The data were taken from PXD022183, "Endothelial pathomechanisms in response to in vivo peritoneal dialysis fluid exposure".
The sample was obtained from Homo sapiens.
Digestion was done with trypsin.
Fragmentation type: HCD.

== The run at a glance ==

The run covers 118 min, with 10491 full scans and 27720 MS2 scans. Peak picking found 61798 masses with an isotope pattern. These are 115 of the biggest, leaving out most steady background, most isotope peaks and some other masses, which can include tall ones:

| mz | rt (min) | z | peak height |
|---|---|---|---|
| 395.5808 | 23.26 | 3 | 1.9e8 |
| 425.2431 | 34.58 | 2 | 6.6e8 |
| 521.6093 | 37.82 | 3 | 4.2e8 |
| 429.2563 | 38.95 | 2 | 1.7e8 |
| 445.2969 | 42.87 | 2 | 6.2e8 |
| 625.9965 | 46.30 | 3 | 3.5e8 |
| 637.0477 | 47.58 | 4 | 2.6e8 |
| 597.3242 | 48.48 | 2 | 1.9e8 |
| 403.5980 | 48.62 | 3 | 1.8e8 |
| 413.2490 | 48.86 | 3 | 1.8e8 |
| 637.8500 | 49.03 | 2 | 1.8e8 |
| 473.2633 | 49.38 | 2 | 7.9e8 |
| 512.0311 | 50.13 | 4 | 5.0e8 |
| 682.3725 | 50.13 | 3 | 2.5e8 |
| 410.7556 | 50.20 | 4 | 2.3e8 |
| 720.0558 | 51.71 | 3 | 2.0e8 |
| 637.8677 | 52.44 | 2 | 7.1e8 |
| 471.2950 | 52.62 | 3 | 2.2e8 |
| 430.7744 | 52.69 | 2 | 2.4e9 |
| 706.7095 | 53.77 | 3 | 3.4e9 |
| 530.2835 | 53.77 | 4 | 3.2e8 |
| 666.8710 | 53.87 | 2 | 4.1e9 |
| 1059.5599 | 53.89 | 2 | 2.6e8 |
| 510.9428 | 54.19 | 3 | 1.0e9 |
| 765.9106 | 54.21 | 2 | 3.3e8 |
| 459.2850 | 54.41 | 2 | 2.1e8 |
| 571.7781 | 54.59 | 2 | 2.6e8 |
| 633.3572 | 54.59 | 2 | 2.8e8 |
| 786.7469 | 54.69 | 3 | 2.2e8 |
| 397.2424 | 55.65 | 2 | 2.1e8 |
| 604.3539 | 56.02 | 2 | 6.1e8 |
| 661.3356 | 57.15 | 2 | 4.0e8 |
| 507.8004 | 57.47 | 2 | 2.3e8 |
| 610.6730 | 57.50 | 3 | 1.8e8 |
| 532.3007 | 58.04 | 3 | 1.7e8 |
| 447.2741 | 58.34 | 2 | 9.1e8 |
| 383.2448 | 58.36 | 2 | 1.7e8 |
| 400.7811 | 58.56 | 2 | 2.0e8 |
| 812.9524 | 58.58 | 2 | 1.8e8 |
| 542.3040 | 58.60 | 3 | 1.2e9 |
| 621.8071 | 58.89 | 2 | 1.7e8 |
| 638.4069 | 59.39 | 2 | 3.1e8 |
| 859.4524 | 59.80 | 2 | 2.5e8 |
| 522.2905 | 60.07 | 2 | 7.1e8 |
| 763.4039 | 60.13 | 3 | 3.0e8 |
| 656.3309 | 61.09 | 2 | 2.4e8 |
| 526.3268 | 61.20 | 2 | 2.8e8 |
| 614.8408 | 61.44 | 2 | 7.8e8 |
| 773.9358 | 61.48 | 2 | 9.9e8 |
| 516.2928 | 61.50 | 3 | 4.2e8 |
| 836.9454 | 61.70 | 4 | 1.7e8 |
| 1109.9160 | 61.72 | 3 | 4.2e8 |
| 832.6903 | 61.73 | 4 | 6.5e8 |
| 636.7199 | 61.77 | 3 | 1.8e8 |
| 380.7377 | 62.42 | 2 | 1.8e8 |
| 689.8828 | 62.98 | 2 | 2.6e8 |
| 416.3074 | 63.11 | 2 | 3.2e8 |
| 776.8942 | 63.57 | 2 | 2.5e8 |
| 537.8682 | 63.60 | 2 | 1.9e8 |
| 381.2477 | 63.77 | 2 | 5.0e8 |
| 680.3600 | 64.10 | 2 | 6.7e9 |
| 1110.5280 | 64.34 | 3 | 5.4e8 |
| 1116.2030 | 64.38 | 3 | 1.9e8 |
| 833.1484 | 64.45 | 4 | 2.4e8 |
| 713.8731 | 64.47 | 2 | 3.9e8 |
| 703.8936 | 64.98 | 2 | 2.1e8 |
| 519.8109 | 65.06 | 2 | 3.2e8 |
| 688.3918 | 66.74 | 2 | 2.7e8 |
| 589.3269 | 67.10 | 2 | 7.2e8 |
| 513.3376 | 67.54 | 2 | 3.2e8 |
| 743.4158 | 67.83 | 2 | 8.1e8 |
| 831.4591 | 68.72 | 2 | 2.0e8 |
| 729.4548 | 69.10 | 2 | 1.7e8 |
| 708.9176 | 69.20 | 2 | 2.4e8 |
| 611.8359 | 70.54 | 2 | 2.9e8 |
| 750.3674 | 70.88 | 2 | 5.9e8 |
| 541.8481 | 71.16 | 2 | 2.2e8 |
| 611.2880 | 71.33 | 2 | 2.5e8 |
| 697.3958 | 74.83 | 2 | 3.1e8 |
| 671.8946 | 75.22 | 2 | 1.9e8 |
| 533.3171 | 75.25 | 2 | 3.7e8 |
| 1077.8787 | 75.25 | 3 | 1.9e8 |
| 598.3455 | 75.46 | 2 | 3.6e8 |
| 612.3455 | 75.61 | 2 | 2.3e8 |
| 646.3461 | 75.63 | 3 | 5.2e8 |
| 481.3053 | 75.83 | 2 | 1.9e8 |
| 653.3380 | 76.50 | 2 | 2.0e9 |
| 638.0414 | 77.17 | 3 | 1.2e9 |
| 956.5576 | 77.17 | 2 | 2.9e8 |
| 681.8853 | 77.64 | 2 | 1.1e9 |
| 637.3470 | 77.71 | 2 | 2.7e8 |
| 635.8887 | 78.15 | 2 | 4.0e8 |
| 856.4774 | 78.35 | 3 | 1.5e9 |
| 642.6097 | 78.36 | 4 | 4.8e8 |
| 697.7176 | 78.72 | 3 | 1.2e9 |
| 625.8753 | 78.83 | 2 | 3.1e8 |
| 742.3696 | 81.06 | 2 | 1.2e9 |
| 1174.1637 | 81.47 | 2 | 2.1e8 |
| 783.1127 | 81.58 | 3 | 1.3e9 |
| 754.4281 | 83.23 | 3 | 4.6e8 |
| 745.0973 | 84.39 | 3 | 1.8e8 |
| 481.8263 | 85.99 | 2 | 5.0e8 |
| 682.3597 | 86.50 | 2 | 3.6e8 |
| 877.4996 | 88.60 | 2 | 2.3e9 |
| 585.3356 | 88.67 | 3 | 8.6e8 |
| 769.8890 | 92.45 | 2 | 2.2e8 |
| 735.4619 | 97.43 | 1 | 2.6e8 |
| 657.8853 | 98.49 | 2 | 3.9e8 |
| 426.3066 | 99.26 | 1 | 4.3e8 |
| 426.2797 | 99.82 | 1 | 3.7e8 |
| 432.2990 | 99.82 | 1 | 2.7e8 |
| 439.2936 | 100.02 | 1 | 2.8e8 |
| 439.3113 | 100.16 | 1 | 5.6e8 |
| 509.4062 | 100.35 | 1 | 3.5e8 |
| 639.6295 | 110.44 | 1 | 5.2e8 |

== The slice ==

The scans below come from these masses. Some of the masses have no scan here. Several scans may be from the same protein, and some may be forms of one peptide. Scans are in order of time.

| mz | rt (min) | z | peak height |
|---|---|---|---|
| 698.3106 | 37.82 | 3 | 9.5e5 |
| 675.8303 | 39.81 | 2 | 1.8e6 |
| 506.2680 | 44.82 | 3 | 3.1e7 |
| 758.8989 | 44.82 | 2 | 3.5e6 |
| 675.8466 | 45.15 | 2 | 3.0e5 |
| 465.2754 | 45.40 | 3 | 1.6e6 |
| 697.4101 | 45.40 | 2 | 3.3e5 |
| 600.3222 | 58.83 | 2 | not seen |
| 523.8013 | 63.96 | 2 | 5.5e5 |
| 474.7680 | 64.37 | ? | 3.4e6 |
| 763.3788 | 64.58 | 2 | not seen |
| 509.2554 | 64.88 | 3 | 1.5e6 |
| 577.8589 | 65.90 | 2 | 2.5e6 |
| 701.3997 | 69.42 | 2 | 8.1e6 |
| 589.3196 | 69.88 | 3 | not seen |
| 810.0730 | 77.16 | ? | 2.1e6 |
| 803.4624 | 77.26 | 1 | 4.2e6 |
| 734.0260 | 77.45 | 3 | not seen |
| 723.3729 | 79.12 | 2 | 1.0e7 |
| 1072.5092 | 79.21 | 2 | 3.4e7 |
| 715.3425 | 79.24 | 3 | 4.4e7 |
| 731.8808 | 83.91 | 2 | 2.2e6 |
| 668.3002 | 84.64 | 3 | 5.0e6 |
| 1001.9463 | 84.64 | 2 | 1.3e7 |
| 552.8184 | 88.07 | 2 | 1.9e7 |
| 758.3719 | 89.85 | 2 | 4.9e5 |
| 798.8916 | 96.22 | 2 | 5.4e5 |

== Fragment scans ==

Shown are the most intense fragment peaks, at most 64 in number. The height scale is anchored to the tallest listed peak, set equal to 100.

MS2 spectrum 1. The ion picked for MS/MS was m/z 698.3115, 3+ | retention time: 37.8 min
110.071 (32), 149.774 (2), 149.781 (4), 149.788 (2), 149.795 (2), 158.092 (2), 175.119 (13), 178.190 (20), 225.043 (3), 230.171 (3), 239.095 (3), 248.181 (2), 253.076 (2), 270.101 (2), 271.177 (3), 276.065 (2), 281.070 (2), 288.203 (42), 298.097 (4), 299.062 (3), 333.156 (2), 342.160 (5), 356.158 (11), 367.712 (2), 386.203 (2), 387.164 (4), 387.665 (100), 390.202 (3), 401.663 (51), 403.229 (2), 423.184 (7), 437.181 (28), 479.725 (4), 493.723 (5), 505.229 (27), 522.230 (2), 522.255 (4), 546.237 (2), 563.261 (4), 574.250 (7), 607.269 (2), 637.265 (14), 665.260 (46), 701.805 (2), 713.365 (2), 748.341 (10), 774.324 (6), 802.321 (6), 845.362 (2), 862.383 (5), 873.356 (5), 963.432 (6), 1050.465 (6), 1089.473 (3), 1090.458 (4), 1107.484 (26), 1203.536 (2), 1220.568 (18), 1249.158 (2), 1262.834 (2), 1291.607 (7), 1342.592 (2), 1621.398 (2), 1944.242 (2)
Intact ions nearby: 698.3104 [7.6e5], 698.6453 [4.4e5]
Sequence: (+229.16)-C(+57.02)DC(+57.02)HALGSTNGQC(+57.02)DIR
Reliability: 0.99
From: Laminin subunit gamma-1 (LAMC1, P11047)
Explained peaks: y1 (175.119); y2 (288.203); y3 (403.229); y4 (563.261); y6 (748.341); y7 (862.383); y8 (963.432); y9 (1050.465); y10 (1107.484); y11 (1220.568); y12 (1291.607); b1 (390.202); b2 (505.229); b3 (665.260); b4 (802.321); b4^2 (401.663); b5 (873.356); b5^2 (437.181); b6^2 (493.723); b7^2 (522.230); b11^2 (701.805); y1-NH3 (158.092); y2-NH3 (271.177); y3-NH3 (386.203); y4-NH3 (546.237); y7-NH3 (845.362); y7-NH3^2 (423.184); y10-H2O (1089.473); y10-NH3 (1090.458); y11-NH3 (1203.536); b9-H2O^2 (607.269); a3 (637.265); a4 (774.324); int. C(+57.02)H-CO (270.101); int. DC(+57.02) (276.065); int. C(+57.02)H (298.097); Imm-H (110.071); intact tag (230.171)

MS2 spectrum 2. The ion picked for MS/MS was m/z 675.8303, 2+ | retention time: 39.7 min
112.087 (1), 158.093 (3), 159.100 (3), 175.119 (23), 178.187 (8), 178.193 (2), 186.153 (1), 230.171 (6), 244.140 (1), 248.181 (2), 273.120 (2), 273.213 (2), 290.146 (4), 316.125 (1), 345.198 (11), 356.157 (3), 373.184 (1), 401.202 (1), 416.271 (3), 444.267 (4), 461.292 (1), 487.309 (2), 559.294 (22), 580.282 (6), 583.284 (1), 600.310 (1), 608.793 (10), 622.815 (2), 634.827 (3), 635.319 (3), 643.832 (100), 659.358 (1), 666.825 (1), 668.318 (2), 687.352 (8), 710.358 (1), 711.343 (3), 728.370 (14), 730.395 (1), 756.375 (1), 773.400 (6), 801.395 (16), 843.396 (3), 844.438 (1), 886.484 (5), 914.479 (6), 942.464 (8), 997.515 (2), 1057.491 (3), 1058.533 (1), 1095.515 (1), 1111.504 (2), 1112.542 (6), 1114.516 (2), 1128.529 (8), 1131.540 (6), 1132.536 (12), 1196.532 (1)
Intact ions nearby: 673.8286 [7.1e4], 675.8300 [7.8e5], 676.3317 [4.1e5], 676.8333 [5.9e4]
Sequence: (+229.16)-DVDQNLM(+15.99)DR
Reliability: 0.99
From: Laminin subunit gamma-1 (LAMC1, P11047)
Explained peaks: y1 (175.119); y2 (290.146); b1 (345.198); b2 (444.267); b3 (559.294); b4 (687.352); b5 (801.395); b6 (914.479); y1-NH3 (158.093); y2-NH3 (273.120); y3-CH4SO (373.184); y5-CH4SO (600.310); y6-CH4SO (728.370); y7-CH4SO (843.396); y8-CH4SO (942.464); b7-CH4SO (997.515); b8-CH4SO (1112.542); a2 (416.271); a4 (659.358); a5 (773.400); a6 (886.484); prec-CH4SO^2 (643.832); prec-H2O^2 (666.825); Imm-R-NH3 (112.087); intact tag (230.171)

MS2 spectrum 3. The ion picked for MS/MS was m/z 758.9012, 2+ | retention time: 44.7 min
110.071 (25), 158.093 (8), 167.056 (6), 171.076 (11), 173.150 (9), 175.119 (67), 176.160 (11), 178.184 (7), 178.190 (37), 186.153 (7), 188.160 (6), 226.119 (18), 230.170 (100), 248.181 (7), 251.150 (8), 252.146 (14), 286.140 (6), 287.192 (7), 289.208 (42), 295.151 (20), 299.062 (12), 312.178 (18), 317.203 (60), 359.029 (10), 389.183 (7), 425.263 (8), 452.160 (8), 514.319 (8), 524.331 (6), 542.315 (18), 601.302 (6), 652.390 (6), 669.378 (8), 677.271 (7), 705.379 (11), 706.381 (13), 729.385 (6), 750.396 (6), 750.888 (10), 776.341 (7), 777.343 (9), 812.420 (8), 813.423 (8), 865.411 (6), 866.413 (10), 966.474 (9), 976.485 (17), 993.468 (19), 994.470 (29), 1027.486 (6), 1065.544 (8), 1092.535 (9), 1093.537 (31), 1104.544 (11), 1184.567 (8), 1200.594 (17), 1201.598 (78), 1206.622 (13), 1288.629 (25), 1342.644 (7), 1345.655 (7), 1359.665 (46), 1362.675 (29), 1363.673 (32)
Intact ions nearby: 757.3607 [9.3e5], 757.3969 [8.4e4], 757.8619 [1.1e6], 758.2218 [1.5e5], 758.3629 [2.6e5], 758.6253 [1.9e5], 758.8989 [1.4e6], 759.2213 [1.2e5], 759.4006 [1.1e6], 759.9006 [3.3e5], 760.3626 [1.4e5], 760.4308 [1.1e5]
Sequence: (+229.16)-SPQYC(+57.02)QVIHR
Reliability: 0.99
From: Methanethiol oxidase (SELENBP1, Q13228)
Explained peaks: y1 (175.119); y2 (312.178); y3 (425.263); y4 (524.331); y5 (652.390); y6 (812.420); y9 (1200.594); b1 (317.203); b3 (542.315); b4 (705.379); b5 (865.411); b6 (993.468); b7 (1092.535); y1-NH3 (158.093); y2-NH3 (295.151); a1 (289.208); a3 (514.319); int. PQY (389.183); int. QYC(+57.02) (452.160); int. PQYC(+57.02)Q (677.271); int. PQYC(+57.02)QV (776.341); Imm-H (110.071); intact tag (230.170); y6 iso1 (813.423)

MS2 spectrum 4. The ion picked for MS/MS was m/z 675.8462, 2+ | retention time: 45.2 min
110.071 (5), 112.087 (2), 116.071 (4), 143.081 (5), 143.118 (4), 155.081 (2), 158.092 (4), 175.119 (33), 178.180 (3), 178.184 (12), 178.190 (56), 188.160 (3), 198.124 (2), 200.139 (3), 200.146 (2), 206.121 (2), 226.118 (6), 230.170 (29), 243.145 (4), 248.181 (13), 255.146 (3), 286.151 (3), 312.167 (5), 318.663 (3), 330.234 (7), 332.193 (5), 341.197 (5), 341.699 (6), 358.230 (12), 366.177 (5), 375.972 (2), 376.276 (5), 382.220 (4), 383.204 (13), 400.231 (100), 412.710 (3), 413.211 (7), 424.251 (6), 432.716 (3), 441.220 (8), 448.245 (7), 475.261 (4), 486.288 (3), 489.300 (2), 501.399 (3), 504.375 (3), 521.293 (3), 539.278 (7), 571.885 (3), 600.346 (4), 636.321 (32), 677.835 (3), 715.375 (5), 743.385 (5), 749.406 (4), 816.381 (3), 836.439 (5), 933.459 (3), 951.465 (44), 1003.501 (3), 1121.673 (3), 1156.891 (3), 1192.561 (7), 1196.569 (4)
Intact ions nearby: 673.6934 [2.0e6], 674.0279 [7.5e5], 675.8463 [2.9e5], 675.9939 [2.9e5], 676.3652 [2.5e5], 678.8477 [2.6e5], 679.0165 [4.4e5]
Sequence: (+229.16)-QYDISDPQR
Reliability: 0.99
From: Methanethiol oxidase (SELENBP1, Q13228)
Explained peaks: y1 (175.119); y3 (400.231); y6 (715.375); b1 (358.230); b2 (521.293); b3 (636.321); b4 (749.406); b5 (836.439); b6 (951.465); y1-NH3 (158.092); y2-NH3 (286.151); y3-H2O (382.220); y3-NH3 (383.204); b6-H2O (933.459); a1 (330.234); int. PQ-CO (198.124); int. PQ (226.118); Imm-R-NH3 (112.087); intact tag (230.170)

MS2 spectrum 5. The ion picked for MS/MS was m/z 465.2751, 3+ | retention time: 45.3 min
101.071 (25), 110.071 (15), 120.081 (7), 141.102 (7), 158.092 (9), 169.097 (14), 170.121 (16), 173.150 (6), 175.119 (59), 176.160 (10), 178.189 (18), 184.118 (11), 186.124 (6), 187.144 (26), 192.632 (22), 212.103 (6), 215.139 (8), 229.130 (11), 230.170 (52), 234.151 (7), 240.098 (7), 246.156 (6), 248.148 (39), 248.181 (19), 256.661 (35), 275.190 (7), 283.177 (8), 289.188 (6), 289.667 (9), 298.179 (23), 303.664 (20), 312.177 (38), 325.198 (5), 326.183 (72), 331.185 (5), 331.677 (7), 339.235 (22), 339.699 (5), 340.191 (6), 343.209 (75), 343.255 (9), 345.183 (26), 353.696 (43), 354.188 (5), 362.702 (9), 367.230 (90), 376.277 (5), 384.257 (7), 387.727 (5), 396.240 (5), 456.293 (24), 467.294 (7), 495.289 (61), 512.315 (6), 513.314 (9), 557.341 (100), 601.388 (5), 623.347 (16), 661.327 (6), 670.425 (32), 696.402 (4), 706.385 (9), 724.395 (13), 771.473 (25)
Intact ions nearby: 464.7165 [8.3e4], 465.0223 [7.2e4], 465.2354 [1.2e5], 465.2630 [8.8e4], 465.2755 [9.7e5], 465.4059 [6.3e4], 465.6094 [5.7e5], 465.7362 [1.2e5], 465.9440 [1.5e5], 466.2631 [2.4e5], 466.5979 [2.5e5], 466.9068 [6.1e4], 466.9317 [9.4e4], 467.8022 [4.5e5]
Sequence: (+229.16)-HQQTITIPAR
Reliability: 0.99
From: Complement C3 (C3, Q2UVX4, Bos taurus), a common contaminant
Explained peaks: y1 (175.119); y2 (246.156); y3 (343.209); y4 (456.293); y5 (557.341); y6 (670.425); y7 (771.473); b1 (367.230); b1^2 (184.118); b2 (495.289); b2^2 (248.148); b3 (623.347); b3^2 (312.177); b4 (724.395); b4^2 (362.702); y1-NH3 (158.092); y2-NH3 (229.130); y3-H2O (325.198); y3-NH3 (326.183); b3-NH3^2 (303.664); b4-H2O (706.385); b4-H2O^2 (353.696); b4-NH3^2 (354.188); a1 (339.235); a2 (467.294); a4 (696.402); int. PA-CO (141.102); int. PA (169.097); int. TI-CO (187.144); int. TI (215.139); Imm-Q (101.071); Imm-H (110.071); intact tag (230.170)

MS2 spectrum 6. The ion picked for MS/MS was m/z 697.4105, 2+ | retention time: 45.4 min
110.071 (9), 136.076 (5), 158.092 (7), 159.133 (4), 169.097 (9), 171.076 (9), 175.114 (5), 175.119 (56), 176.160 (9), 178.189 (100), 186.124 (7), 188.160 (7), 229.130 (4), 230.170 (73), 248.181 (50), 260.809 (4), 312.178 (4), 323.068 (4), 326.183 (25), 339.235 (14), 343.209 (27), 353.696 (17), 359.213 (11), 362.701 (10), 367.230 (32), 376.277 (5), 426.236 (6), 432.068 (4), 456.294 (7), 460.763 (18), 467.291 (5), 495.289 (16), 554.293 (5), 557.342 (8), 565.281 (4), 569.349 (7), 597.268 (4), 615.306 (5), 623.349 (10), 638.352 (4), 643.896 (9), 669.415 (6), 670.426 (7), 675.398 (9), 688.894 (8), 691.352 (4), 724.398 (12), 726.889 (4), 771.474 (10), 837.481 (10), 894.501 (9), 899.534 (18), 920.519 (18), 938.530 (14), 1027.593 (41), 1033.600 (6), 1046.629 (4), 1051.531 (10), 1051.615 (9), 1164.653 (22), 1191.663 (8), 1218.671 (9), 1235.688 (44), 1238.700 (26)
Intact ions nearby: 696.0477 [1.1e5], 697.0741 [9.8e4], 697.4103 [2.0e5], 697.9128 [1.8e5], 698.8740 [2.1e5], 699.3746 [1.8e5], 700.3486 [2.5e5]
The same neutral mass as scan 5, in a different charge state and at about the same time. The peaks in common include scan 5's b3, b4, y1, y3, y4, y5, y6 and y7.
Sequence: (+229.16)-HQQTITIPAR
Reliability: 0.99
From: Complement C3 (C3, Q2UVX4, Bos taurus), a common contaminant
Explained peaks: y1 (175.119); y3 (343.209); y4 (456.294); y5 (557.342); y6 (670.426); y7 (771.474); y8 (899.534); y9 (1027.593); b1 (367.230); b2 (495.289); b3 (623.349); b4 (724.398); b5 (837.481); b6 (938.530); b7 (1051.615); y1-NH3 (158.092); y2-NH3 (229.130); y3-NH3 (326.183); b6-H2O (920.519); b6-H2O^2 (460.763); b7-H2O (1033.600); a1 (339.235); a2 (467.291); prec-NH3^2 (688.894); int. PA (169.097); Imm-H (110.071); intact tag (230.170)

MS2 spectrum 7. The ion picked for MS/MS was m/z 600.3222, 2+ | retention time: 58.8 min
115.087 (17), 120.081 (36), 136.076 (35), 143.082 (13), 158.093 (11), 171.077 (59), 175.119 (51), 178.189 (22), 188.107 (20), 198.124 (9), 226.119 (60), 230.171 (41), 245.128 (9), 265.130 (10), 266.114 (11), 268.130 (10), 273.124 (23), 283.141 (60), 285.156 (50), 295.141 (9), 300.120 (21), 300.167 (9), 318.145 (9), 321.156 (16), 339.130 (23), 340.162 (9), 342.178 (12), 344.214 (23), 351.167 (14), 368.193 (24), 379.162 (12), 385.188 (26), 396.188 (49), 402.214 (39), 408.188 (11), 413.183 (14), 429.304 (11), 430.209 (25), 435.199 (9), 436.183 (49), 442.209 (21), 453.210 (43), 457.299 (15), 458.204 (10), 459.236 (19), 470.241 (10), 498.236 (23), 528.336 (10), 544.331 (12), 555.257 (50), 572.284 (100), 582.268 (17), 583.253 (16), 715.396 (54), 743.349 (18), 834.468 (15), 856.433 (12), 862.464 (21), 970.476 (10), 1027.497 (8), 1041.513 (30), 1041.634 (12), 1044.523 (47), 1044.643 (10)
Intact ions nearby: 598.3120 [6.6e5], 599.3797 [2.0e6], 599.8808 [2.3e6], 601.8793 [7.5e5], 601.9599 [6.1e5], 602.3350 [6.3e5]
Sequence: (+229.16)-NISGNFYR
Reliability: 0.99
From: Large ribosomal subunit protein uL13 (RPL13A, P40429)
Explained peaks: y1 (175.119); y6 (743.349); y7 (856.433); b1 (344.214); b2 (457.299); b3 (544.331); b5 (715.396); b6 (862.464); y1-NH3 (158.093); y2-NH3 (321.156); y4-NH3 (582.268); a2 (429.304); a6 (834.468); Imm-F (120.081); Imm-Y (136.076); intact tag (230.171)

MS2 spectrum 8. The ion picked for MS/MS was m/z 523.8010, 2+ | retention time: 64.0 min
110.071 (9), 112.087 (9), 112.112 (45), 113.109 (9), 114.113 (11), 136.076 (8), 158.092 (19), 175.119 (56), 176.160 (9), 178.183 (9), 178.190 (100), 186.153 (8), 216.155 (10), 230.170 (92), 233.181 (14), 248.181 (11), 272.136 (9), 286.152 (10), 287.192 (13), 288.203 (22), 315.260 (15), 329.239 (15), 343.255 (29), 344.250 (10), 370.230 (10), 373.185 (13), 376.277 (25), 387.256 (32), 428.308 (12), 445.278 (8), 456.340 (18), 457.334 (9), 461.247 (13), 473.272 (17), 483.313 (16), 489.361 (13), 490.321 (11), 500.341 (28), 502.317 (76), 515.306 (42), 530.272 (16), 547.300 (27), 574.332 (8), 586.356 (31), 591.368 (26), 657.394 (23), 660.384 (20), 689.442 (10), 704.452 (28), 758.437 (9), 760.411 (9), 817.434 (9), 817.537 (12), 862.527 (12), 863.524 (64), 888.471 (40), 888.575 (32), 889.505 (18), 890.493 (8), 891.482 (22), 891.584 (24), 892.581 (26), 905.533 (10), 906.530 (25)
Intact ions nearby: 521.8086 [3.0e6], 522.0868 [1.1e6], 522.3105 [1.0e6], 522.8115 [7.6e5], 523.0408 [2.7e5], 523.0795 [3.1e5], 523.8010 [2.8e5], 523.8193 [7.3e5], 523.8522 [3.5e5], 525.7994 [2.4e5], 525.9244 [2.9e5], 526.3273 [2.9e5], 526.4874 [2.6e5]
Sequence: (+229.16)-GWLATGGR
Reliability: 0.99
From: GATOR2 complex protein WDR24 (WDR24, Q96S15)
Explained peaks: y1 (175.119); y5 (461.247); y6 (574.332); y7 (760.411); b1 (287.192); b2 (473.272); b3 (586.356); b4 (657.394); b5 (758.437); y1-NH3 (158.092); y3-NH3 (272.136); y4-NH3 (373.185); a2 (445.278); Imm-R-NH3 (112.087); intact tag (230.170)

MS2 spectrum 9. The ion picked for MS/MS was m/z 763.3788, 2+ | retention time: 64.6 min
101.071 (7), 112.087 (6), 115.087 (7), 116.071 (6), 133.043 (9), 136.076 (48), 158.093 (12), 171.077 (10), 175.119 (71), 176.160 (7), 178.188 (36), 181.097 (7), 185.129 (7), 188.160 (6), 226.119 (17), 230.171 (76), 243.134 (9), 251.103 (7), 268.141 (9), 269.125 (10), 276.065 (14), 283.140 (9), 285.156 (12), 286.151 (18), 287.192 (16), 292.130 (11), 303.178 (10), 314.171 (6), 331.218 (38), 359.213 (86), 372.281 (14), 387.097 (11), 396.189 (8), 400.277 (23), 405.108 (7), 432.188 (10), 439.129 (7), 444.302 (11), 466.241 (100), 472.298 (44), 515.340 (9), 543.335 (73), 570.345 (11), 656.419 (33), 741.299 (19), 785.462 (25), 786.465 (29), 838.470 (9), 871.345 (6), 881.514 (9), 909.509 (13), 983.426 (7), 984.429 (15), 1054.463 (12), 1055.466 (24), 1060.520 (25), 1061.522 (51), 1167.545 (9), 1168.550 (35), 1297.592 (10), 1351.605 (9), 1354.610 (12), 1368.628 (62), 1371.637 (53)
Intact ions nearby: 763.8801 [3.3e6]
Sequence: (+229.16)-ELALEC(+57.02)DYQR
Reliability: 0.99
From: Atypical kinase COQ8A, mitochondrial (COQ8A, Q8NI60)
Explained peaks: y1 (175.119); y2 (303.178); y3 (466.241); y5 (741.299); y7 (983.426); y8 (1054.463); y9 (1167.545); b1 (359.213); b2 (472.298); b3 (543.335); b4 (656.419); b5 (785.462); b7 (1060.520); y1-NH3 (158.093); y2-NH3 (286.151); a1 (331.218); a2 (444.302); a3 (515.340); int. LA (185.129); int. LE (243.134); int. C(+57.02)D (276.065); int. YQ (292.130); int. ALE (314.171); int. EC(+57.02)D-H2O (387.097); int. EC(+57.02)D (405.108); int. C(+57.02)DY (439.129); Imm-Q (101.071); Imm-R-NH3 (112.087); Imm-C(cam) (133.043); Imm-Y (136.076); intact tag (230.171)

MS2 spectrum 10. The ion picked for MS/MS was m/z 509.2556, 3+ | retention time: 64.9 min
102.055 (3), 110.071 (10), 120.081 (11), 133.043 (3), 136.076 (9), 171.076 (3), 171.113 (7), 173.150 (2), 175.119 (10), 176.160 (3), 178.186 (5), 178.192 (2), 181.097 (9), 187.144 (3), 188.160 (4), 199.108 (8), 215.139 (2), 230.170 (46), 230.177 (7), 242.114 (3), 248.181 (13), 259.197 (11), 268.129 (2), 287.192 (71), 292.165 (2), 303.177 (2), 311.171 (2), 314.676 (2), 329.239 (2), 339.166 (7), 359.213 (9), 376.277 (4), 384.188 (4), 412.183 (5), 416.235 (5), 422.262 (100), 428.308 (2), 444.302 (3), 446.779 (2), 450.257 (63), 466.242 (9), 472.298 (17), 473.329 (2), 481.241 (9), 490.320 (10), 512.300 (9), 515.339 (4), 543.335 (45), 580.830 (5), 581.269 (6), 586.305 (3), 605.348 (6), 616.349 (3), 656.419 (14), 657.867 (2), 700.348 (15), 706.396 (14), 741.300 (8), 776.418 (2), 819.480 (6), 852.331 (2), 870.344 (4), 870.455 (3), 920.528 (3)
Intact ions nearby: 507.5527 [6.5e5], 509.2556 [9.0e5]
Same neutral mass as scan 9, in a different charge state and at about the same time. The peaks in common include scan 9's b1, b2, b3, b4, y1, y2, y3 and y5.
Sequence: (+229.16)-ELALEC(+57.02)DYQR
Reliability: 0.99
From: Atypical kinase COQ8A, mitochondrial (COQ8A, Q8NI60)
Explained peaks: y1 (175.119); y2 (303.177); y3 (466.242); y4 (581.269); y5 (741.300); y6 (870.344); b1 (359.213); b2 (472.298); b3 (543.335); b4 (656.419); y6-H2O (852.331); a2 (444.302); a3 (515.339); Imm-E (102.055); Imm-C(cam) (133.043); Imm-Y (136.076); intact tag (230.170)

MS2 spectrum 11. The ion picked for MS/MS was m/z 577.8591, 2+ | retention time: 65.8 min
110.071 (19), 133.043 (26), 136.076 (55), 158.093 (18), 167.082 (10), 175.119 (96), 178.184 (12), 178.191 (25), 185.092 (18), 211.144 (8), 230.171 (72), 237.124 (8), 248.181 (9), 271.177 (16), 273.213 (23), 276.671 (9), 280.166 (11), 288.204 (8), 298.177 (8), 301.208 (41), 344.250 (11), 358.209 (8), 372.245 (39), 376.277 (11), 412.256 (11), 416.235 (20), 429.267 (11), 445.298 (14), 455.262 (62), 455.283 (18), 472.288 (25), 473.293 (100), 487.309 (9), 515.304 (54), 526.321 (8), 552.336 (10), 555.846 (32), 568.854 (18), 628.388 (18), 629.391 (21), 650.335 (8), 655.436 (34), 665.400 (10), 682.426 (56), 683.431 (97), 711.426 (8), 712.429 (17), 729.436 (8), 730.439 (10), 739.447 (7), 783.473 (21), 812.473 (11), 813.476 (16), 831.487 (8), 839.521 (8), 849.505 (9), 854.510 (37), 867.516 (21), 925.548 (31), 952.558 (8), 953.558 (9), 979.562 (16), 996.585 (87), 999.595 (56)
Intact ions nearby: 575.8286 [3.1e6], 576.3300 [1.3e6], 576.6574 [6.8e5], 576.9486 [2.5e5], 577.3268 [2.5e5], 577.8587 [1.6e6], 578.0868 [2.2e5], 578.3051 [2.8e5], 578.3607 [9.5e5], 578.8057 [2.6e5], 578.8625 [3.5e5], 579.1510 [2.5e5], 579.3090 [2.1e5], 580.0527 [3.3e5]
Sequence: (+229.16)-AATPLPSLR
Reliability: 0.99
From: TSC22 domain family protein 4 (TSC22D4, Q9Y3Q8)
Explained peaks: y1 (175.119); y2 (288.204); y4 (472.288); y6 (682.426); y7 (783.473); y8 (854.510); b1 (301.208); b2 (372.245); b3 (473.293); b5 (683.431); b7 (867.516); y1-NH3 (158.093); y2-NH3 (271.177); y3-NH3 (358.209); y4-NH3 (455.262); y6-NH3 (665.400); b3-H2O (455.283); b4-H2O (552.336); b7-H2O (849.505); a1 (273.213); a2 (344.250); a3 (445.298); a5 (655.436); a7 (839.521); prec-H2O^2 (568.854); int. PS-H2O (167.082); int. PS (185.092); int. PL (211.144); int. LPS-H2O (280.166); int. LPS (298.177); intact tag (230.171)

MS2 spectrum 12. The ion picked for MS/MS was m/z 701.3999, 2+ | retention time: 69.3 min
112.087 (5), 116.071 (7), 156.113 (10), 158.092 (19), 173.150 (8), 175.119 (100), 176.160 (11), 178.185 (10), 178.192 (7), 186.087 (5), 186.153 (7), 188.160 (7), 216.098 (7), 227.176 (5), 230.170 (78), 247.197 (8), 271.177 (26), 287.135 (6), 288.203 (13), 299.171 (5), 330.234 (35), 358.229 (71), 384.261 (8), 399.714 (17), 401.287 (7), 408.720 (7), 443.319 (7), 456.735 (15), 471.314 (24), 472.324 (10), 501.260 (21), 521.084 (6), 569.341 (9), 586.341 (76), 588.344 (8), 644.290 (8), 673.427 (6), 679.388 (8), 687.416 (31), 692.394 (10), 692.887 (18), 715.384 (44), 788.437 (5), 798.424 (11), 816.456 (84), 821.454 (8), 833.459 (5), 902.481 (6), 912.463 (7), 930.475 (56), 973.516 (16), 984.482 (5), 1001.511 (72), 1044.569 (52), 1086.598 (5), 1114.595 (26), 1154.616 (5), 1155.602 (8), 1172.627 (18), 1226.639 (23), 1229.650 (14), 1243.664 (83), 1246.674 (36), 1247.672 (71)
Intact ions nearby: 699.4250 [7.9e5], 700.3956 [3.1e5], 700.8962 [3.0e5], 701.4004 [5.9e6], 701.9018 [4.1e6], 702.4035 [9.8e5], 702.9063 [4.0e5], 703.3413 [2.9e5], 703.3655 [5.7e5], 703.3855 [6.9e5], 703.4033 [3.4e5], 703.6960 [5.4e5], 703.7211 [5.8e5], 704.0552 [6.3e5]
Sequence: (+229.16)-QLDETNALLR
Reliability: 0.99
From: Rho-associated protein kinase 2 (ROCK2, O75116)
Explained peaks: y1 (175.119); y2 (288.203); y3 (401.287); y4 (472.324); y6 (687.416); y7 (816.456); y9 (1044.569); b1 (358.229); b2 (471.314); b3 (586.341); b4 (715.384); b6 (930.475); b7 (1001.511); b8 (1114.595); y1-NH3 (158.092); y2-NH3 (271.177); y3-NH3 (384.261); y5-NH3 (569.341); b5-H2O (798.424); b6-H2O (912.463); b7-NH3 (984.482); a1 (330.234); a2 (443.319); a6 (902.481); a7 (973.516); a8 (1086.598); prec-H2O^2 (692.394); prec-NH3^2 (692.887); int. NA (186.087); int. TN (216.098); int. LL (227.176); int. TNA (287.135); int. NAL (299.171); Imm-R-NH3 (112.087); intact tag (230.170)

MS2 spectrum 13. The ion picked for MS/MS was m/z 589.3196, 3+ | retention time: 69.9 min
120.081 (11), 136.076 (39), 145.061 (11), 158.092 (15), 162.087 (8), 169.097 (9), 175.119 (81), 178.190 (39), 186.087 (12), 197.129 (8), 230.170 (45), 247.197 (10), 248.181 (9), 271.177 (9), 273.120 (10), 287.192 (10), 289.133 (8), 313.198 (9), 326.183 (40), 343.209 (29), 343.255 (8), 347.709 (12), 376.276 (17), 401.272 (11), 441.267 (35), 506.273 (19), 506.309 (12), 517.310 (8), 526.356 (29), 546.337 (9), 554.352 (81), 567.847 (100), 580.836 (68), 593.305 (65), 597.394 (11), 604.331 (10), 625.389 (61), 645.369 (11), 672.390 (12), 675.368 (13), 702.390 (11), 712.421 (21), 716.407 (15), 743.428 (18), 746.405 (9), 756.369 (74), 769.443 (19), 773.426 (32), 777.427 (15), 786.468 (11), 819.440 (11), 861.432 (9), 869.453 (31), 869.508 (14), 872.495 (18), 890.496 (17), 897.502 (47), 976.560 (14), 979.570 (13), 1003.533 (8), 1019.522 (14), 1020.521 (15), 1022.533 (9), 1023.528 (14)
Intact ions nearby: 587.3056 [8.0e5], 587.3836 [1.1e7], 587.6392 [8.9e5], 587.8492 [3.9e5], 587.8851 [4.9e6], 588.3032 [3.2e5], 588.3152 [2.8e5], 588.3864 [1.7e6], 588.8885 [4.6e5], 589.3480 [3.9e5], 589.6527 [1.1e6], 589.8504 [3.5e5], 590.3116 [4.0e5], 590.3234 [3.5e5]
Sequence: (+229.16)-GPGLASGQLYSYPAR
Reliability: 0.99
From: Zinc finger protein ubi-d4 (DPF2, Q92785)
Explained peaks: y1 (175.119); y3 (343.209); y4 (506.273); y5 (593.305); y6 (756.369); y7 (869.453); b1 (287.192); b3 (441.267); b4 (554.352); b5 (625.389); b6 (712.421); b7 (769.443); b8 (897.502); y1-NH3 (158.092); y3-NH3 (326.183); a4 (526.356); a5 (597.394); a8 (869.508); int. SG (145.061); int. PA (169.097); int. GQ (186.087); int. SGQ (273.120); Imm-Y (136.076); intact tag (230.170)

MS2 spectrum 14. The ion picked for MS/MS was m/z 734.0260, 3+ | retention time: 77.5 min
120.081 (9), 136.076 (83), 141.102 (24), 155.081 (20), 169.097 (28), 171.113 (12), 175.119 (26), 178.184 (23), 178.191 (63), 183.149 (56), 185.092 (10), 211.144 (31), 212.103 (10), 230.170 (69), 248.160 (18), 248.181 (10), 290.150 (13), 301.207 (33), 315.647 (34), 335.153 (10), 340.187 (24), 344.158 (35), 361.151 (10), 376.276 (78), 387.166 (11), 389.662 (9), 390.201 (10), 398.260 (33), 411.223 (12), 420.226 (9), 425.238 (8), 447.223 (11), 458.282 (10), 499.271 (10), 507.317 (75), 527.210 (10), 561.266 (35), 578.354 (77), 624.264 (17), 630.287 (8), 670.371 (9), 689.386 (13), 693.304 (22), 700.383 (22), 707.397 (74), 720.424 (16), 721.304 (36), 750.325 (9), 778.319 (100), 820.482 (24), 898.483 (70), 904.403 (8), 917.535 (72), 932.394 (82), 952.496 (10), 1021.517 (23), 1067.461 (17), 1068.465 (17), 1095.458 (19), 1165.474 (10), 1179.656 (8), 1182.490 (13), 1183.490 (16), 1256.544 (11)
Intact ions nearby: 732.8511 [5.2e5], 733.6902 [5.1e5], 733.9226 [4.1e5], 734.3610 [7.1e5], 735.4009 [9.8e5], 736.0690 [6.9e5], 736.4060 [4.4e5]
Sequence: (+229.16)-C(+57.02)GNC(+57.02)GPGYSTPLEAMK(+229.16)
Reliability: 0.99
From: Methanethiol oxidase (SELENBP1, Q13228)
Explained peaks: y1 (376.276); y2 (507.317); y3 (578.354); y4 (707.397); y5 (820.482); y6 (917.535); b1 (390.201); b2 (447.223); b3 (561.266); b4 (721.304); b5 (778.319); b7 (932.394); b8 (1095.458); b9 (1182.490); y4-H2O (689.386); a4 (693.304); a5 (750.325); a7 (904.403); a8 (1067.461); int. GP (155.081); int. PL-CO (183.149); int. PL (211.144); int. GPG (212.103); int. PLE (340.187); int. PLEA (411.223); Imm-Y (136.076); intact tag (230.170); a8 iso1 (1068.465); b9 iso1 (1183.490)

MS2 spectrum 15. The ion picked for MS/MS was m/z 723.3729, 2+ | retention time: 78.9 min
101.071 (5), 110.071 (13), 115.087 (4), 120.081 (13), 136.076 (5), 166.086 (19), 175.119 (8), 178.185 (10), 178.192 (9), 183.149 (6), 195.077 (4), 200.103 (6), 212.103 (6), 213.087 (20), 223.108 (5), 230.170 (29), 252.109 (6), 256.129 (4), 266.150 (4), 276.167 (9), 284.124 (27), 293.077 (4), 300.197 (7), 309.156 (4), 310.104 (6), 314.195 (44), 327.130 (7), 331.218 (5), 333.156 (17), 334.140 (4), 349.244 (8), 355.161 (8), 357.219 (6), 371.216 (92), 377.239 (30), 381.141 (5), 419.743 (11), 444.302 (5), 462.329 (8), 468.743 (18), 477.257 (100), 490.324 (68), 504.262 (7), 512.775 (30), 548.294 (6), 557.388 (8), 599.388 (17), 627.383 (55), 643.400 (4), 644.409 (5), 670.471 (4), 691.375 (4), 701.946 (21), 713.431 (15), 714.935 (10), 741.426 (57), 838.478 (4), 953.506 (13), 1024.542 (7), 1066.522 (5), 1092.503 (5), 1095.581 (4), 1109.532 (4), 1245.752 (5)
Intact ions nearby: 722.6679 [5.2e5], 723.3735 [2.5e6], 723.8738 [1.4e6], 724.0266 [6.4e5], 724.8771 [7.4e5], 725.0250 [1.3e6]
Sequence: (+229.16)-FLHNPDAAQGF
Reliability: 0.99
From: Methanethiol oxidase (SELENBP1, Q13228)
Explained peaks: y1 (166.086); y2 (223.108); b1 (377.239); b2 (490.324); b3 (627.383); b4 (741.426); b5 (838.478); b5^2 (419.743); b6 (953.506); b6^2 (477.257); b7 (1024.542); b7^2 (512.775); b8 (1095.581); b8^2 (548.294); y3-H2O (333.156); y3-NH3 (334.140); b6-NH3^2 (468.743); b7-NH3^2 (504.262); a1 (349.244); a2 (462.329); a3 (599.388); a4 (713.431); int. AQ (200.103); int. NP (212.103); int. PD (213.087); int. HN (252.109); int. PDA (284.124); int. NPD (327.130); int. PDAA (355.161); Imm-Q (101.071); Imm-H (110.071); Imm-F (120.081); intact tag (230.170)

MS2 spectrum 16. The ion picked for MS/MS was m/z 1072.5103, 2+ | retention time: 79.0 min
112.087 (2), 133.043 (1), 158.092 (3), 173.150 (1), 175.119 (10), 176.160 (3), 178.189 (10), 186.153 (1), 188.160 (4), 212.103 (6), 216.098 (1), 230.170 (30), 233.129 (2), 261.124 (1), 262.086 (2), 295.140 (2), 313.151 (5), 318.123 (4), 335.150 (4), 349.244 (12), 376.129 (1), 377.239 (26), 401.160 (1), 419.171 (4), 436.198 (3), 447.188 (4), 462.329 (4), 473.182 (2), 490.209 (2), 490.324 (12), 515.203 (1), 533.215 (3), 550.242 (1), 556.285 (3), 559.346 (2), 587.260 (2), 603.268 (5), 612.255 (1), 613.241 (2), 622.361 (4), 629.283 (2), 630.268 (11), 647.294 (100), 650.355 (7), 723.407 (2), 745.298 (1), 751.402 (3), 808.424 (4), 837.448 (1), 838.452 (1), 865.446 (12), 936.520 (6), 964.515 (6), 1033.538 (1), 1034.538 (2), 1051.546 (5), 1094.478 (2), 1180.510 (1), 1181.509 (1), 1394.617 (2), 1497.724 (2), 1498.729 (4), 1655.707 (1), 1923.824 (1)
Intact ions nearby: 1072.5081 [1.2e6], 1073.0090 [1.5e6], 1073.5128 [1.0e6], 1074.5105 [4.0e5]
Sequence: (+229.16)-FLC(+57.02)TGGVSPYADPNTC(+57.02)R
Reliability: 0.99
From: Complement factor B (CFB, P00751)
Explained peaks: y1 (175.119); y2 (335.150); y3 (436.198); y4 (550.242); y5 (647.294); y10 (1180.510); b1 (377.239); b2 (490.324); b3 (650.355); b4 (751.402); b5 (808.424); b6 (865.446); b7 (964.515); b8 (1051.546); b12 (1497.724); y1-NH3 (158.092); y2-NH3 (318.123); y3-NH3 (419.171); y4-NH3 (533.215); y5-H2O (629.283); y5-NH3 (630.268); y6-NH3 (745.298); b8-H2O (1033.538); a1 (349.244); a2 (462.329); a3 (622.361); a4 (723.407); a6 (837.448); a7 (936.520); int. PN (212.103); int. NT (216.098); int. PY-CO (233.129); int. PY (261.124); int. C(+57.02)T (262.086); int. PNT-H2O (295.140); int. PNT (313.151); int. NTC(+57.02) (376.129); int. PYAD (447.188); int. PNTC(+57.02) (473.182); Imm-R-NH3 (112.087); Imm-C(cam) (133.043); intact tag (230.170); y10 iso1 (1181.509)

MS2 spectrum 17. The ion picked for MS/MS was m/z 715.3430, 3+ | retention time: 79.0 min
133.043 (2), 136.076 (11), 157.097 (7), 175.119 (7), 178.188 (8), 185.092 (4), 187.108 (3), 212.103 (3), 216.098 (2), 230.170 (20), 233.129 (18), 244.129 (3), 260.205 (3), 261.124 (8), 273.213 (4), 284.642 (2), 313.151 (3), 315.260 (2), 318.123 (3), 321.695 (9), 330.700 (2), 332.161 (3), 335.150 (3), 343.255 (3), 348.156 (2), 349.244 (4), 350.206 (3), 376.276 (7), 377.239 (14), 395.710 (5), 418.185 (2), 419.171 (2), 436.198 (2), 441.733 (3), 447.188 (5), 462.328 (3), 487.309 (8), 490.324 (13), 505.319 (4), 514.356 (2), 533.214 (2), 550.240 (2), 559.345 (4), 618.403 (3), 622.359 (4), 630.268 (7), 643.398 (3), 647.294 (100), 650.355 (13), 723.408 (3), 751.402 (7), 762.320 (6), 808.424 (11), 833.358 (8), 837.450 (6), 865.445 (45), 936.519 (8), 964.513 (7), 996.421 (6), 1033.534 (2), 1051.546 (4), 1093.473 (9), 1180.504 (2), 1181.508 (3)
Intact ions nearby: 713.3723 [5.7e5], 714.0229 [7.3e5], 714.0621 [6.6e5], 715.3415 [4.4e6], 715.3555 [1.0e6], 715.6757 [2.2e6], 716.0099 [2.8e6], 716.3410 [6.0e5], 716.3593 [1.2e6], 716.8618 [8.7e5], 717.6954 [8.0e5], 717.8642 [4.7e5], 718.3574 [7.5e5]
Same neutral mass as scan 16, in a different charge state and at about the same time. The peaks in common include scan 16's b7, b8, y1, y2, y3, y4, y5 and y10.
Sequence: (+229.16)-FLC(+57.02)TGGVSPYADPNTC(+57.02)R
Reliability: 0.99
From: Complement factor B (CFB, P00751)
Explained peaks: y1 (175.119); y2 (335.150); y3 (436.198); y4 (550.240); y5 (647.294); y6 (762.320); y7 (833.358); y8 (996.421); y9 (1093.473); y10 (1180.504); b1 (377.239); b2 (490.324); b3 (650.355); b4 (751.402); b5 (808.424); b6 (865.445); b7 (964.513); b8 (1051.546); y2-NH3 (318.123); y3-H2O (418.185); y3-NH3 (419.171); y4-NH3 (533.214); y5-NH3 (630.268); b8-H2O (1033.534); a1 (349.244); a2 (462.328); a3 (622.359); a4 (723.408); a6 (837.450); a7 (936.519); int. GV (157.097); int. SP (185.092); int. VS (187.108); int. PN (212.103); int. NT (216.098); int. PY-CO (233.129); int. GVS (244.129); int. PY (261.124); int. PNT (313.151); int. PYA (332.161); int. SPY (348.156); int. PYAD (447.188); Imm-C(cam) (133.043); Imm-Y (136.076); intact tag (230.170)

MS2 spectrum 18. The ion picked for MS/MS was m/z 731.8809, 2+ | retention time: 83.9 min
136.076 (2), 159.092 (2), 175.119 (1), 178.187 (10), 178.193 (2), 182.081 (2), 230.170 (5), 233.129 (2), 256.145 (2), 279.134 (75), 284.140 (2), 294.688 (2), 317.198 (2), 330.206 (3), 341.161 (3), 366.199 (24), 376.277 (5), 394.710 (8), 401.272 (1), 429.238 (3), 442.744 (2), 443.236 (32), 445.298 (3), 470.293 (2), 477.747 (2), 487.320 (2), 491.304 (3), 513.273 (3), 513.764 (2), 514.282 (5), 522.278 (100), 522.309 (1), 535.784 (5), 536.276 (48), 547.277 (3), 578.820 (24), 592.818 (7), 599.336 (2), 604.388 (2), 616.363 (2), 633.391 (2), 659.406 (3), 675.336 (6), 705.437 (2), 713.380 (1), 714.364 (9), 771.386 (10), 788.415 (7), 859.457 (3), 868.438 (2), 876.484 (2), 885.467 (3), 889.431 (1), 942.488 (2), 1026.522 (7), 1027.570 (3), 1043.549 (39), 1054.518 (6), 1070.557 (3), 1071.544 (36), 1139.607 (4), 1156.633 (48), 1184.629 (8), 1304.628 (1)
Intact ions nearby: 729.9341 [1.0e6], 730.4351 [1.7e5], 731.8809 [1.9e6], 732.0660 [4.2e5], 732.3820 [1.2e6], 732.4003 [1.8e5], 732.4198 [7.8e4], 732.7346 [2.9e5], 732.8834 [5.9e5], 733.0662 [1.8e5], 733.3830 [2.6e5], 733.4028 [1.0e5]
Sequence: (+229.16)-TREDGPWIPY
Reliability: 0.99
From: Laminin subunit gamma-1 (LAMC1, P11047)
Explained peaks: y1 (182.081); y2 (279.134); b2 (487.320); b3 (616.363); b5 (788.415); b5^2 (394.710); b6 (885.467); b6^2 (443.236); b7 (1071.544); b7^2 (536.276); b8 (1184.629); b8^2 (592.818); b2-NH3 (470.293); b3-NH3 (599.336); b4-H2O (713.380); b4-NH3 (714.364); b5-NH3 (771.386); b6-NH3 (868.438); b7-NH3 (1054.518); a7 (1043.549); a8 (1156.633); int. PW-CO (256.145); int. PW (284.140); int. GPW (341.161); Imm-Y (136.076); Imm-W (159.092); intact tag (230.170)

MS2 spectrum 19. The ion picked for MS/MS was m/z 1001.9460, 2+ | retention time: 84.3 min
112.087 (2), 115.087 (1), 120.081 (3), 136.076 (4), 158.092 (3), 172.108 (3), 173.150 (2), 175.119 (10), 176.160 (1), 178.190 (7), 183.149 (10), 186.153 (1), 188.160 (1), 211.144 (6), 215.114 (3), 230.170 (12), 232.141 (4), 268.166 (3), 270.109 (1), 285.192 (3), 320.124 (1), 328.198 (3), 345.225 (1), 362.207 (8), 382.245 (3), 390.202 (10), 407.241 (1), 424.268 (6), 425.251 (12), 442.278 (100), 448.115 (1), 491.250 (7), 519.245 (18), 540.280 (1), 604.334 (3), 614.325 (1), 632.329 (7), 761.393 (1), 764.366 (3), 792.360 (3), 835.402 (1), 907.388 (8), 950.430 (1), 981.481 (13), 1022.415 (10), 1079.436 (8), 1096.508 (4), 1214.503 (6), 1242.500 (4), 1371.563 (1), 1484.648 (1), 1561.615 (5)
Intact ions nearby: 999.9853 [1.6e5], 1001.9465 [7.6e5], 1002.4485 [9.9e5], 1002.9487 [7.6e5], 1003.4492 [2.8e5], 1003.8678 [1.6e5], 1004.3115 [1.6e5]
Sequence: (+229.16)-C(+57.02)ELC(+57.02)DDGYFGDPLGR
Reliability: 0.99
From: Laminin subunit gamma-1 (LAMC1, P11047)
Explained peaks: y1 (175.119); y2 (232.141); y3 (345.225); y4 (442.278); y6 (614.325); y7 (761.393); y9 (981.481); y10 (1096.508); y12 (1371.563); y13 (1484.648); b1 (390.202); b2 (519.245); b3 (632.329); b4 (792.360); b5 (907.388); b6 (1022.415); b7 (1079.436); b8 (1242.500); b11 (1561.615); y1-NH3 (158.092); y2-NH3 (215.114); y3-NH3 (328.198); y4-H2O (424.268); y4-NH3 (425.251); y5-NH3 (540.280); a1 (362.207); a3 (604.334); a4 (764.366); a8 (1214.503); int. PL-CO (183.149); int. PL (211.144); int. PLG (268.166); int. GDP (270.109); int. FGD (320.124); int. C(+57.02)DDG (448.115); Imm-R-NH3 (112.087); Imm-F (120.081); Imm-Y (136.076); intact tag (230.170)

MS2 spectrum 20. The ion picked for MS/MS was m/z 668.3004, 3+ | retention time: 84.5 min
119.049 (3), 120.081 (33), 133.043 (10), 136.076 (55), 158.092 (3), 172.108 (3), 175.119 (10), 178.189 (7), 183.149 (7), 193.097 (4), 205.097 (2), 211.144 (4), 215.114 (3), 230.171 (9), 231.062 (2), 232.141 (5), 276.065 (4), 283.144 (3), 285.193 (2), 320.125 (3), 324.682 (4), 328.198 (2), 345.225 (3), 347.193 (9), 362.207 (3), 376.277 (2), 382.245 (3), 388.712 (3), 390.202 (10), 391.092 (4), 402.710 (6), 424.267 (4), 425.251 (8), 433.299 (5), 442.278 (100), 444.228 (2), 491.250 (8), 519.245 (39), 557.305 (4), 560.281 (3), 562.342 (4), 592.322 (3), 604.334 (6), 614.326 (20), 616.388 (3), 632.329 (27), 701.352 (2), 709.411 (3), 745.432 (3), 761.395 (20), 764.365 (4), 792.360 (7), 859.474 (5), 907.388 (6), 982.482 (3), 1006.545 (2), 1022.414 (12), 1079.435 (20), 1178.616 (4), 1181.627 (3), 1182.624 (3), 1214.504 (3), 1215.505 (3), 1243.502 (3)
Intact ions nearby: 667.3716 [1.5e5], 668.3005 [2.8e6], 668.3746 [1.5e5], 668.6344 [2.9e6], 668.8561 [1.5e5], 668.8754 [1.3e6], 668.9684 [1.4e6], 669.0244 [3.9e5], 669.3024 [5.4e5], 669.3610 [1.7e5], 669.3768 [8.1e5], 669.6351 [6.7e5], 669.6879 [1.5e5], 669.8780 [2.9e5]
The same neutral mass as scan 19, at another charge and at about the same time. Shared peaks include scan 19's b6, b7, y1, y2, y3, y4, y6 and y7.
Sequence: (+229.16)-C(+57.02)ELC(+57.02)DDGYFGDPLGR
Reliability: 0.99
From: Laminin subunit gamma-1 (LAMC1, P11047)
Explained peaks: y1 (175.119); y2 (232.141); y3 (345.225); y4 (442.278); y5 (557.305); y6 (614.326); y7 (761.395); b1 (390.202); b2 (519.245); b3 (632.329); b4 (792.360); b5 (907.388); b6 (1022.414); b7 (1079.435); y1-NH3 (158.092); y2-NH3 (215.114); y3-NH3 (328.198); y4-H2O (424.267); y4-NH3 (425.251); a1 (362.207); a3 (604.334); a4 (764.365); int. PL-CO (183.149); int. FG (205.097); int. PL (211.144); int. DD (231.062); int. C(+57.02)D (276.065); int. FGD (320.125); int. C(+57.02)DD (391.092); Imm-F (120.081); Imm-C(cam) (133.043); Imm-Y (136.076); intact tag (230.171)
Likely interfering peptide: (+229.16)-SSVLENFVGR [z=2] - y5 (592.322); b4 (616.388); b5 (745.432); b6 (859.474); b7 (1006.545)

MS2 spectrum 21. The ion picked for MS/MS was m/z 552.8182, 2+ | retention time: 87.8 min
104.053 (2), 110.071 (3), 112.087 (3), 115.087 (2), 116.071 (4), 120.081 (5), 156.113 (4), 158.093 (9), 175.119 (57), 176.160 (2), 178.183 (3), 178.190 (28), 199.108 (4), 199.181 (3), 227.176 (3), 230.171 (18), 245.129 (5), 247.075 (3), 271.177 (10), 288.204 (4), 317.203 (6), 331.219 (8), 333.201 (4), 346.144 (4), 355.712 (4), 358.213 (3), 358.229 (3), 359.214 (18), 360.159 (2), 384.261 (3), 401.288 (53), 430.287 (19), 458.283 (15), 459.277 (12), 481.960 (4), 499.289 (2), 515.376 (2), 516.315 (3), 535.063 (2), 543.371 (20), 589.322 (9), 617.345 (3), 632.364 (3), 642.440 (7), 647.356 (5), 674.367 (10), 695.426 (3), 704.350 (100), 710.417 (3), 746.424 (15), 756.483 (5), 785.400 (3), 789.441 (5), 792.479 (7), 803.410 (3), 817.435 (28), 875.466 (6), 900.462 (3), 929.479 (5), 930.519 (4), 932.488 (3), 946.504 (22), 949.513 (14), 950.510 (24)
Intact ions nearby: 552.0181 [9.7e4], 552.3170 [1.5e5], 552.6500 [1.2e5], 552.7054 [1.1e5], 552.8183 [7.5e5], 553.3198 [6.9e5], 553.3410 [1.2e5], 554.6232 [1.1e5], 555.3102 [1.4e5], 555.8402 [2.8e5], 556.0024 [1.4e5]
Sequence: (+229.16)-EVMDLLR
Reliability: 0.99
From: Laminin subunit gamma-1 (LAMC1, P11047)
Explained peaks: y1 (175.119); y2 (288.204); y3 (401.288); y4 (516.315); y5 (647.356); y6 (746.424); b1 (359.214); b2 (458.283); b3 (589.322); b4 (704.350); b5 (817.435); b6 (930.519); y1-NH3 (158.093); y2-NH3 (271.177); y3-NH3 (384.261); y4-NH3 (499.289); a1 (331.219); a2 (430.287); a5 (789.441); int. LL-CO (199.181); int. LL (227.176); int. MD (247.075); int. VMD (346.144); int. MDL (360.159); Imm-M (104.053); Imm-R-NH3 (112.087); intact tag (230.171)

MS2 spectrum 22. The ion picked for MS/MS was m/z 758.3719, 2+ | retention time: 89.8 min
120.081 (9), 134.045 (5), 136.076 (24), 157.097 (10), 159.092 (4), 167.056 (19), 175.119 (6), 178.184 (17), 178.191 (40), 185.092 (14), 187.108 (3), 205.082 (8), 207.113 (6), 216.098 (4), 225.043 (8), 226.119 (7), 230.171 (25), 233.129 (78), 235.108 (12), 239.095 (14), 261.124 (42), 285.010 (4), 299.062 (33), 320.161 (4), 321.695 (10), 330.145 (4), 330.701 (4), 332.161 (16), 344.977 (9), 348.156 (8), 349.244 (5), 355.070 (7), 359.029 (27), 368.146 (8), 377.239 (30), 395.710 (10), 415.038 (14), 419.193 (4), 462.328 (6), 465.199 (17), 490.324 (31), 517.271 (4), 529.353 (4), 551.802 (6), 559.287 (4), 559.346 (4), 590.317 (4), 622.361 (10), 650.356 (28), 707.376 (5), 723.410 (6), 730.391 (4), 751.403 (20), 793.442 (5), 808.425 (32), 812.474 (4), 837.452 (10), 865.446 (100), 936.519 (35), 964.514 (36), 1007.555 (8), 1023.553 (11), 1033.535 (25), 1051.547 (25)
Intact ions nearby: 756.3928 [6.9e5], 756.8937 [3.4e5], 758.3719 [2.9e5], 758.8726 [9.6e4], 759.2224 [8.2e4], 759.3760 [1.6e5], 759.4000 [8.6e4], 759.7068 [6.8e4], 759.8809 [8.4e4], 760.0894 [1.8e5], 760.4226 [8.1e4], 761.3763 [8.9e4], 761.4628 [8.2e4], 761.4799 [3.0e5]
Against scan 16, this peptide measures about 628.28 Da lighter. Recurring here: scan 16's b1, b2, b3, b4, b5, b6, b7 and b8.
Sequence: (+229.16)-FLC(+57.02)TGGVSPYAD
Reliability: 0.99
From: Complement factor B (CFB, P00751)
Explained peaks: y1 (134.045); y2 (205.082); y3 (368.146); y4 (465.199); b1 (377.239); b2 (490.324); b3 (650.356); b4 (751.403); b5 (808.425); b6 (865.446); b7 (964.514); b8 (1051.547); b8-H2O (1033.535); a1 (349.244); a2 (462.328); a3 (622.361); a4 (723.410); a6 (837.452); a7 (936.519); a8 (1023.553); int. GV (157.097); int. SP (185.092); int. VS (187.108); int. YA-CO (207.113); int. TGG (216.098); int. PY-CO (233.129); int. YA (235.108); int. PY (261.124); int. SPY-H2O (330.145); int. PYA (332.161); int. SPY (348.156); int. SPYA (419.193); Imm-F (120.081); Imm-Y (136.076); intact tag (230.171)

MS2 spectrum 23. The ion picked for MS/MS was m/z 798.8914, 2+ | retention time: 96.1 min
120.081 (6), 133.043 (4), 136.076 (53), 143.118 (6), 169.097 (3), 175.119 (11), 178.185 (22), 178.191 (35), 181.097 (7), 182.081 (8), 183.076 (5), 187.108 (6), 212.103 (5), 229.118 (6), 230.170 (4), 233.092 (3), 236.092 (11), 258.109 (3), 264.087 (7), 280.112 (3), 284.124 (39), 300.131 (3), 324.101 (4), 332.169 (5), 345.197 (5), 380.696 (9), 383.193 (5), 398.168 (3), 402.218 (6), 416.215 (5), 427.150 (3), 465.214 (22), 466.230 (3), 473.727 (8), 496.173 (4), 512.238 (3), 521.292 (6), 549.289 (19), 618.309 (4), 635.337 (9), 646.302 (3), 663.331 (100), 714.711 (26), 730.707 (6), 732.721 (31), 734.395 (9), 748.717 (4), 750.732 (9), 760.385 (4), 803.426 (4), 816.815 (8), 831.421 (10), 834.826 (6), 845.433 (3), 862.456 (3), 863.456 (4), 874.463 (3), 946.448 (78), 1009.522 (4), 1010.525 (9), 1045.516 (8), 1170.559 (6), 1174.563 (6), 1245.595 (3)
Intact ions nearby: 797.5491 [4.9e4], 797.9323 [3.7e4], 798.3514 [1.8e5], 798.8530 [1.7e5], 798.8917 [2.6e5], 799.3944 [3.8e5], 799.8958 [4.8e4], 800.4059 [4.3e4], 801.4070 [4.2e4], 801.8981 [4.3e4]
Sequence: (+229.16)-DGFNPADVEAGLY
Reliability: 0.99
From: Methanethiol oxidase (SELENBP1, Q13228)
Explained peaks: y1 (182.081); b1 (345.197); b2 (402.218); b3 (549.289); b4 (663.331); b5 (760.385); b6 (831.421); b7 (946.448); b8 (1045.516); b9 (1174.563); b10 (1245.595); b4-NH3 (646.302); a3 (521.292); a4 (635.337); a6 (803.426); int. PA (169.097); int. NP (212.103); int. VE (229.118); int. EAG (258.109); int. PAD (284.124); int. PADV (383.193); int. NPAD (398.168); int. PADVE (512.238); Imm-F (120.081); Imm-Y (136.076); intact tag (230.170)

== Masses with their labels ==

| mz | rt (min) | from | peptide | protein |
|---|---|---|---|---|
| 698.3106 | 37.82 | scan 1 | (+229.16)-C(+57.02)DC(+57.02)HALGSTNGQC(+57.02)DIR | LAMC1 |
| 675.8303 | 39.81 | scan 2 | (+229.16)-DVDQNLM(+15.99)DR | LAMC1 |
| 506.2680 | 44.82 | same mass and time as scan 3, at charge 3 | (+229.16)-SPQYC(+57.02)QVIHR | SELENBP1 |
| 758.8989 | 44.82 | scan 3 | (+229.16)-SPQYC(+57.02)QVIHR | SELENBP1 |
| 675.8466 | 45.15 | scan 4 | (+229.16)-QYDISDPQR | SELENBP1 |
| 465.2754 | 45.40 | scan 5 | (+229.16)-HQQTITIPAR | C3 of Bos taurus, a contaminant |
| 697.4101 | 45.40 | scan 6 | (+229.16)-HQQTITIPAR | C3 of Bos taurus, a contaminant |
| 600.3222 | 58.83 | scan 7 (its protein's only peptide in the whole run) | (+229.16)-NISGNFYR | RPL13A (rests on one peptide) |
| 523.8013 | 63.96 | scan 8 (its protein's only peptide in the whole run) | (+229.16)-GWLATGGR | WDR24 (rests on one peptide) |
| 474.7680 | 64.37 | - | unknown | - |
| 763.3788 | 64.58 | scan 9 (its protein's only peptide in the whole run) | (+229.16)-ELALEC(+57.02)DYQR | COQ8A (rests on one peptide) |
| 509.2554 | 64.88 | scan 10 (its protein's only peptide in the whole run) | (+229.16)-ELALEC(+57.02)DYQR | COQ8A (rests on one peptide) |
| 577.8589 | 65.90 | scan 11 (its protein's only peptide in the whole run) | (+229.16)-AATPLPSLR | TSC22D4 (rests on one peptide) |
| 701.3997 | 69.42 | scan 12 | (+229.16)-QLDETNALLR | ROCK2 |
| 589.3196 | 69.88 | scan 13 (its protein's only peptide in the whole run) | (+229.16)-GPGLASGQLYSYPAR | DPF2 (rests on one peptide) |
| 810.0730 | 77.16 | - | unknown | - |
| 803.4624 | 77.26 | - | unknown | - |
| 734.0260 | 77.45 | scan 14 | (+229.16)-C(+57.02)GNC(+57.02)GPGYSTPLEAMK(+229.16) | SELENBP1 |
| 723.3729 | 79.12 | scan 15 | (+229.16)-FLHNPDAAQGF | SELENBP1 |
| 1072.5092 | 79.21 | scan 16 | (+229.16)-FLC(+57.02)TGGVSPYADPNTC(+57.02)R | CFB |
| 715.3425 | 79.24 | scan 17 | (+229.16)-FLC(+57.02)TGGVSPYADPNTC(+57.02)R | CFB |
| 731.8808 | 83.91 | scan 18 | (+229.16)-TREDGPWIPY | LAMC1 |
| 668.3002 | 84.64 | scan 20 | (+229.16)-C(+57.02)ELC(+57.02)DDGYFGDPLGR | LAMC1 |
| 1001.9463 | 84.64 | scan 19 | (+229.16)-C(+57.02)ELC(+57.02)DDGYFGDPLGR | LAMC1 |
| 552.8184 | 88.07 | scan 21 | (+229.16)-EVMDLLR | LAMC1 |
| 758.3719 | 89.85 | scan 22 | (+229.16)-FLC(+57.02)TGGVSPYAD | CFB |
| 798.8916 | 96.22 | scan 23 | (+229.16)-DGFNPADVEAGLY | SELENBP1 |

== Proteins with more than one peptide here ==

- Scans 1, 2, 18, 19, 20 and 21: 5 peptides of Laminin subunit gamma-1 (LAMC1, P11047). These scans cover residues 166-175, 804-818, 935-950, 1081-1087 and 1094-1102 of its 1609 residues.
- Scans 3, 4, 14, 15 and 23: 5 peptides of Methanethiol oxidase (SELENBP1, Q13228). These scans cover residues 5-20, 53-62, 212-224, 255-265 and 334-342 of its 472 residues.
- Scans 16, 17 and 22: 2 peptides of Complement factor B (CFB, P00751). These scans cover residues 680-696 of its 764 residues.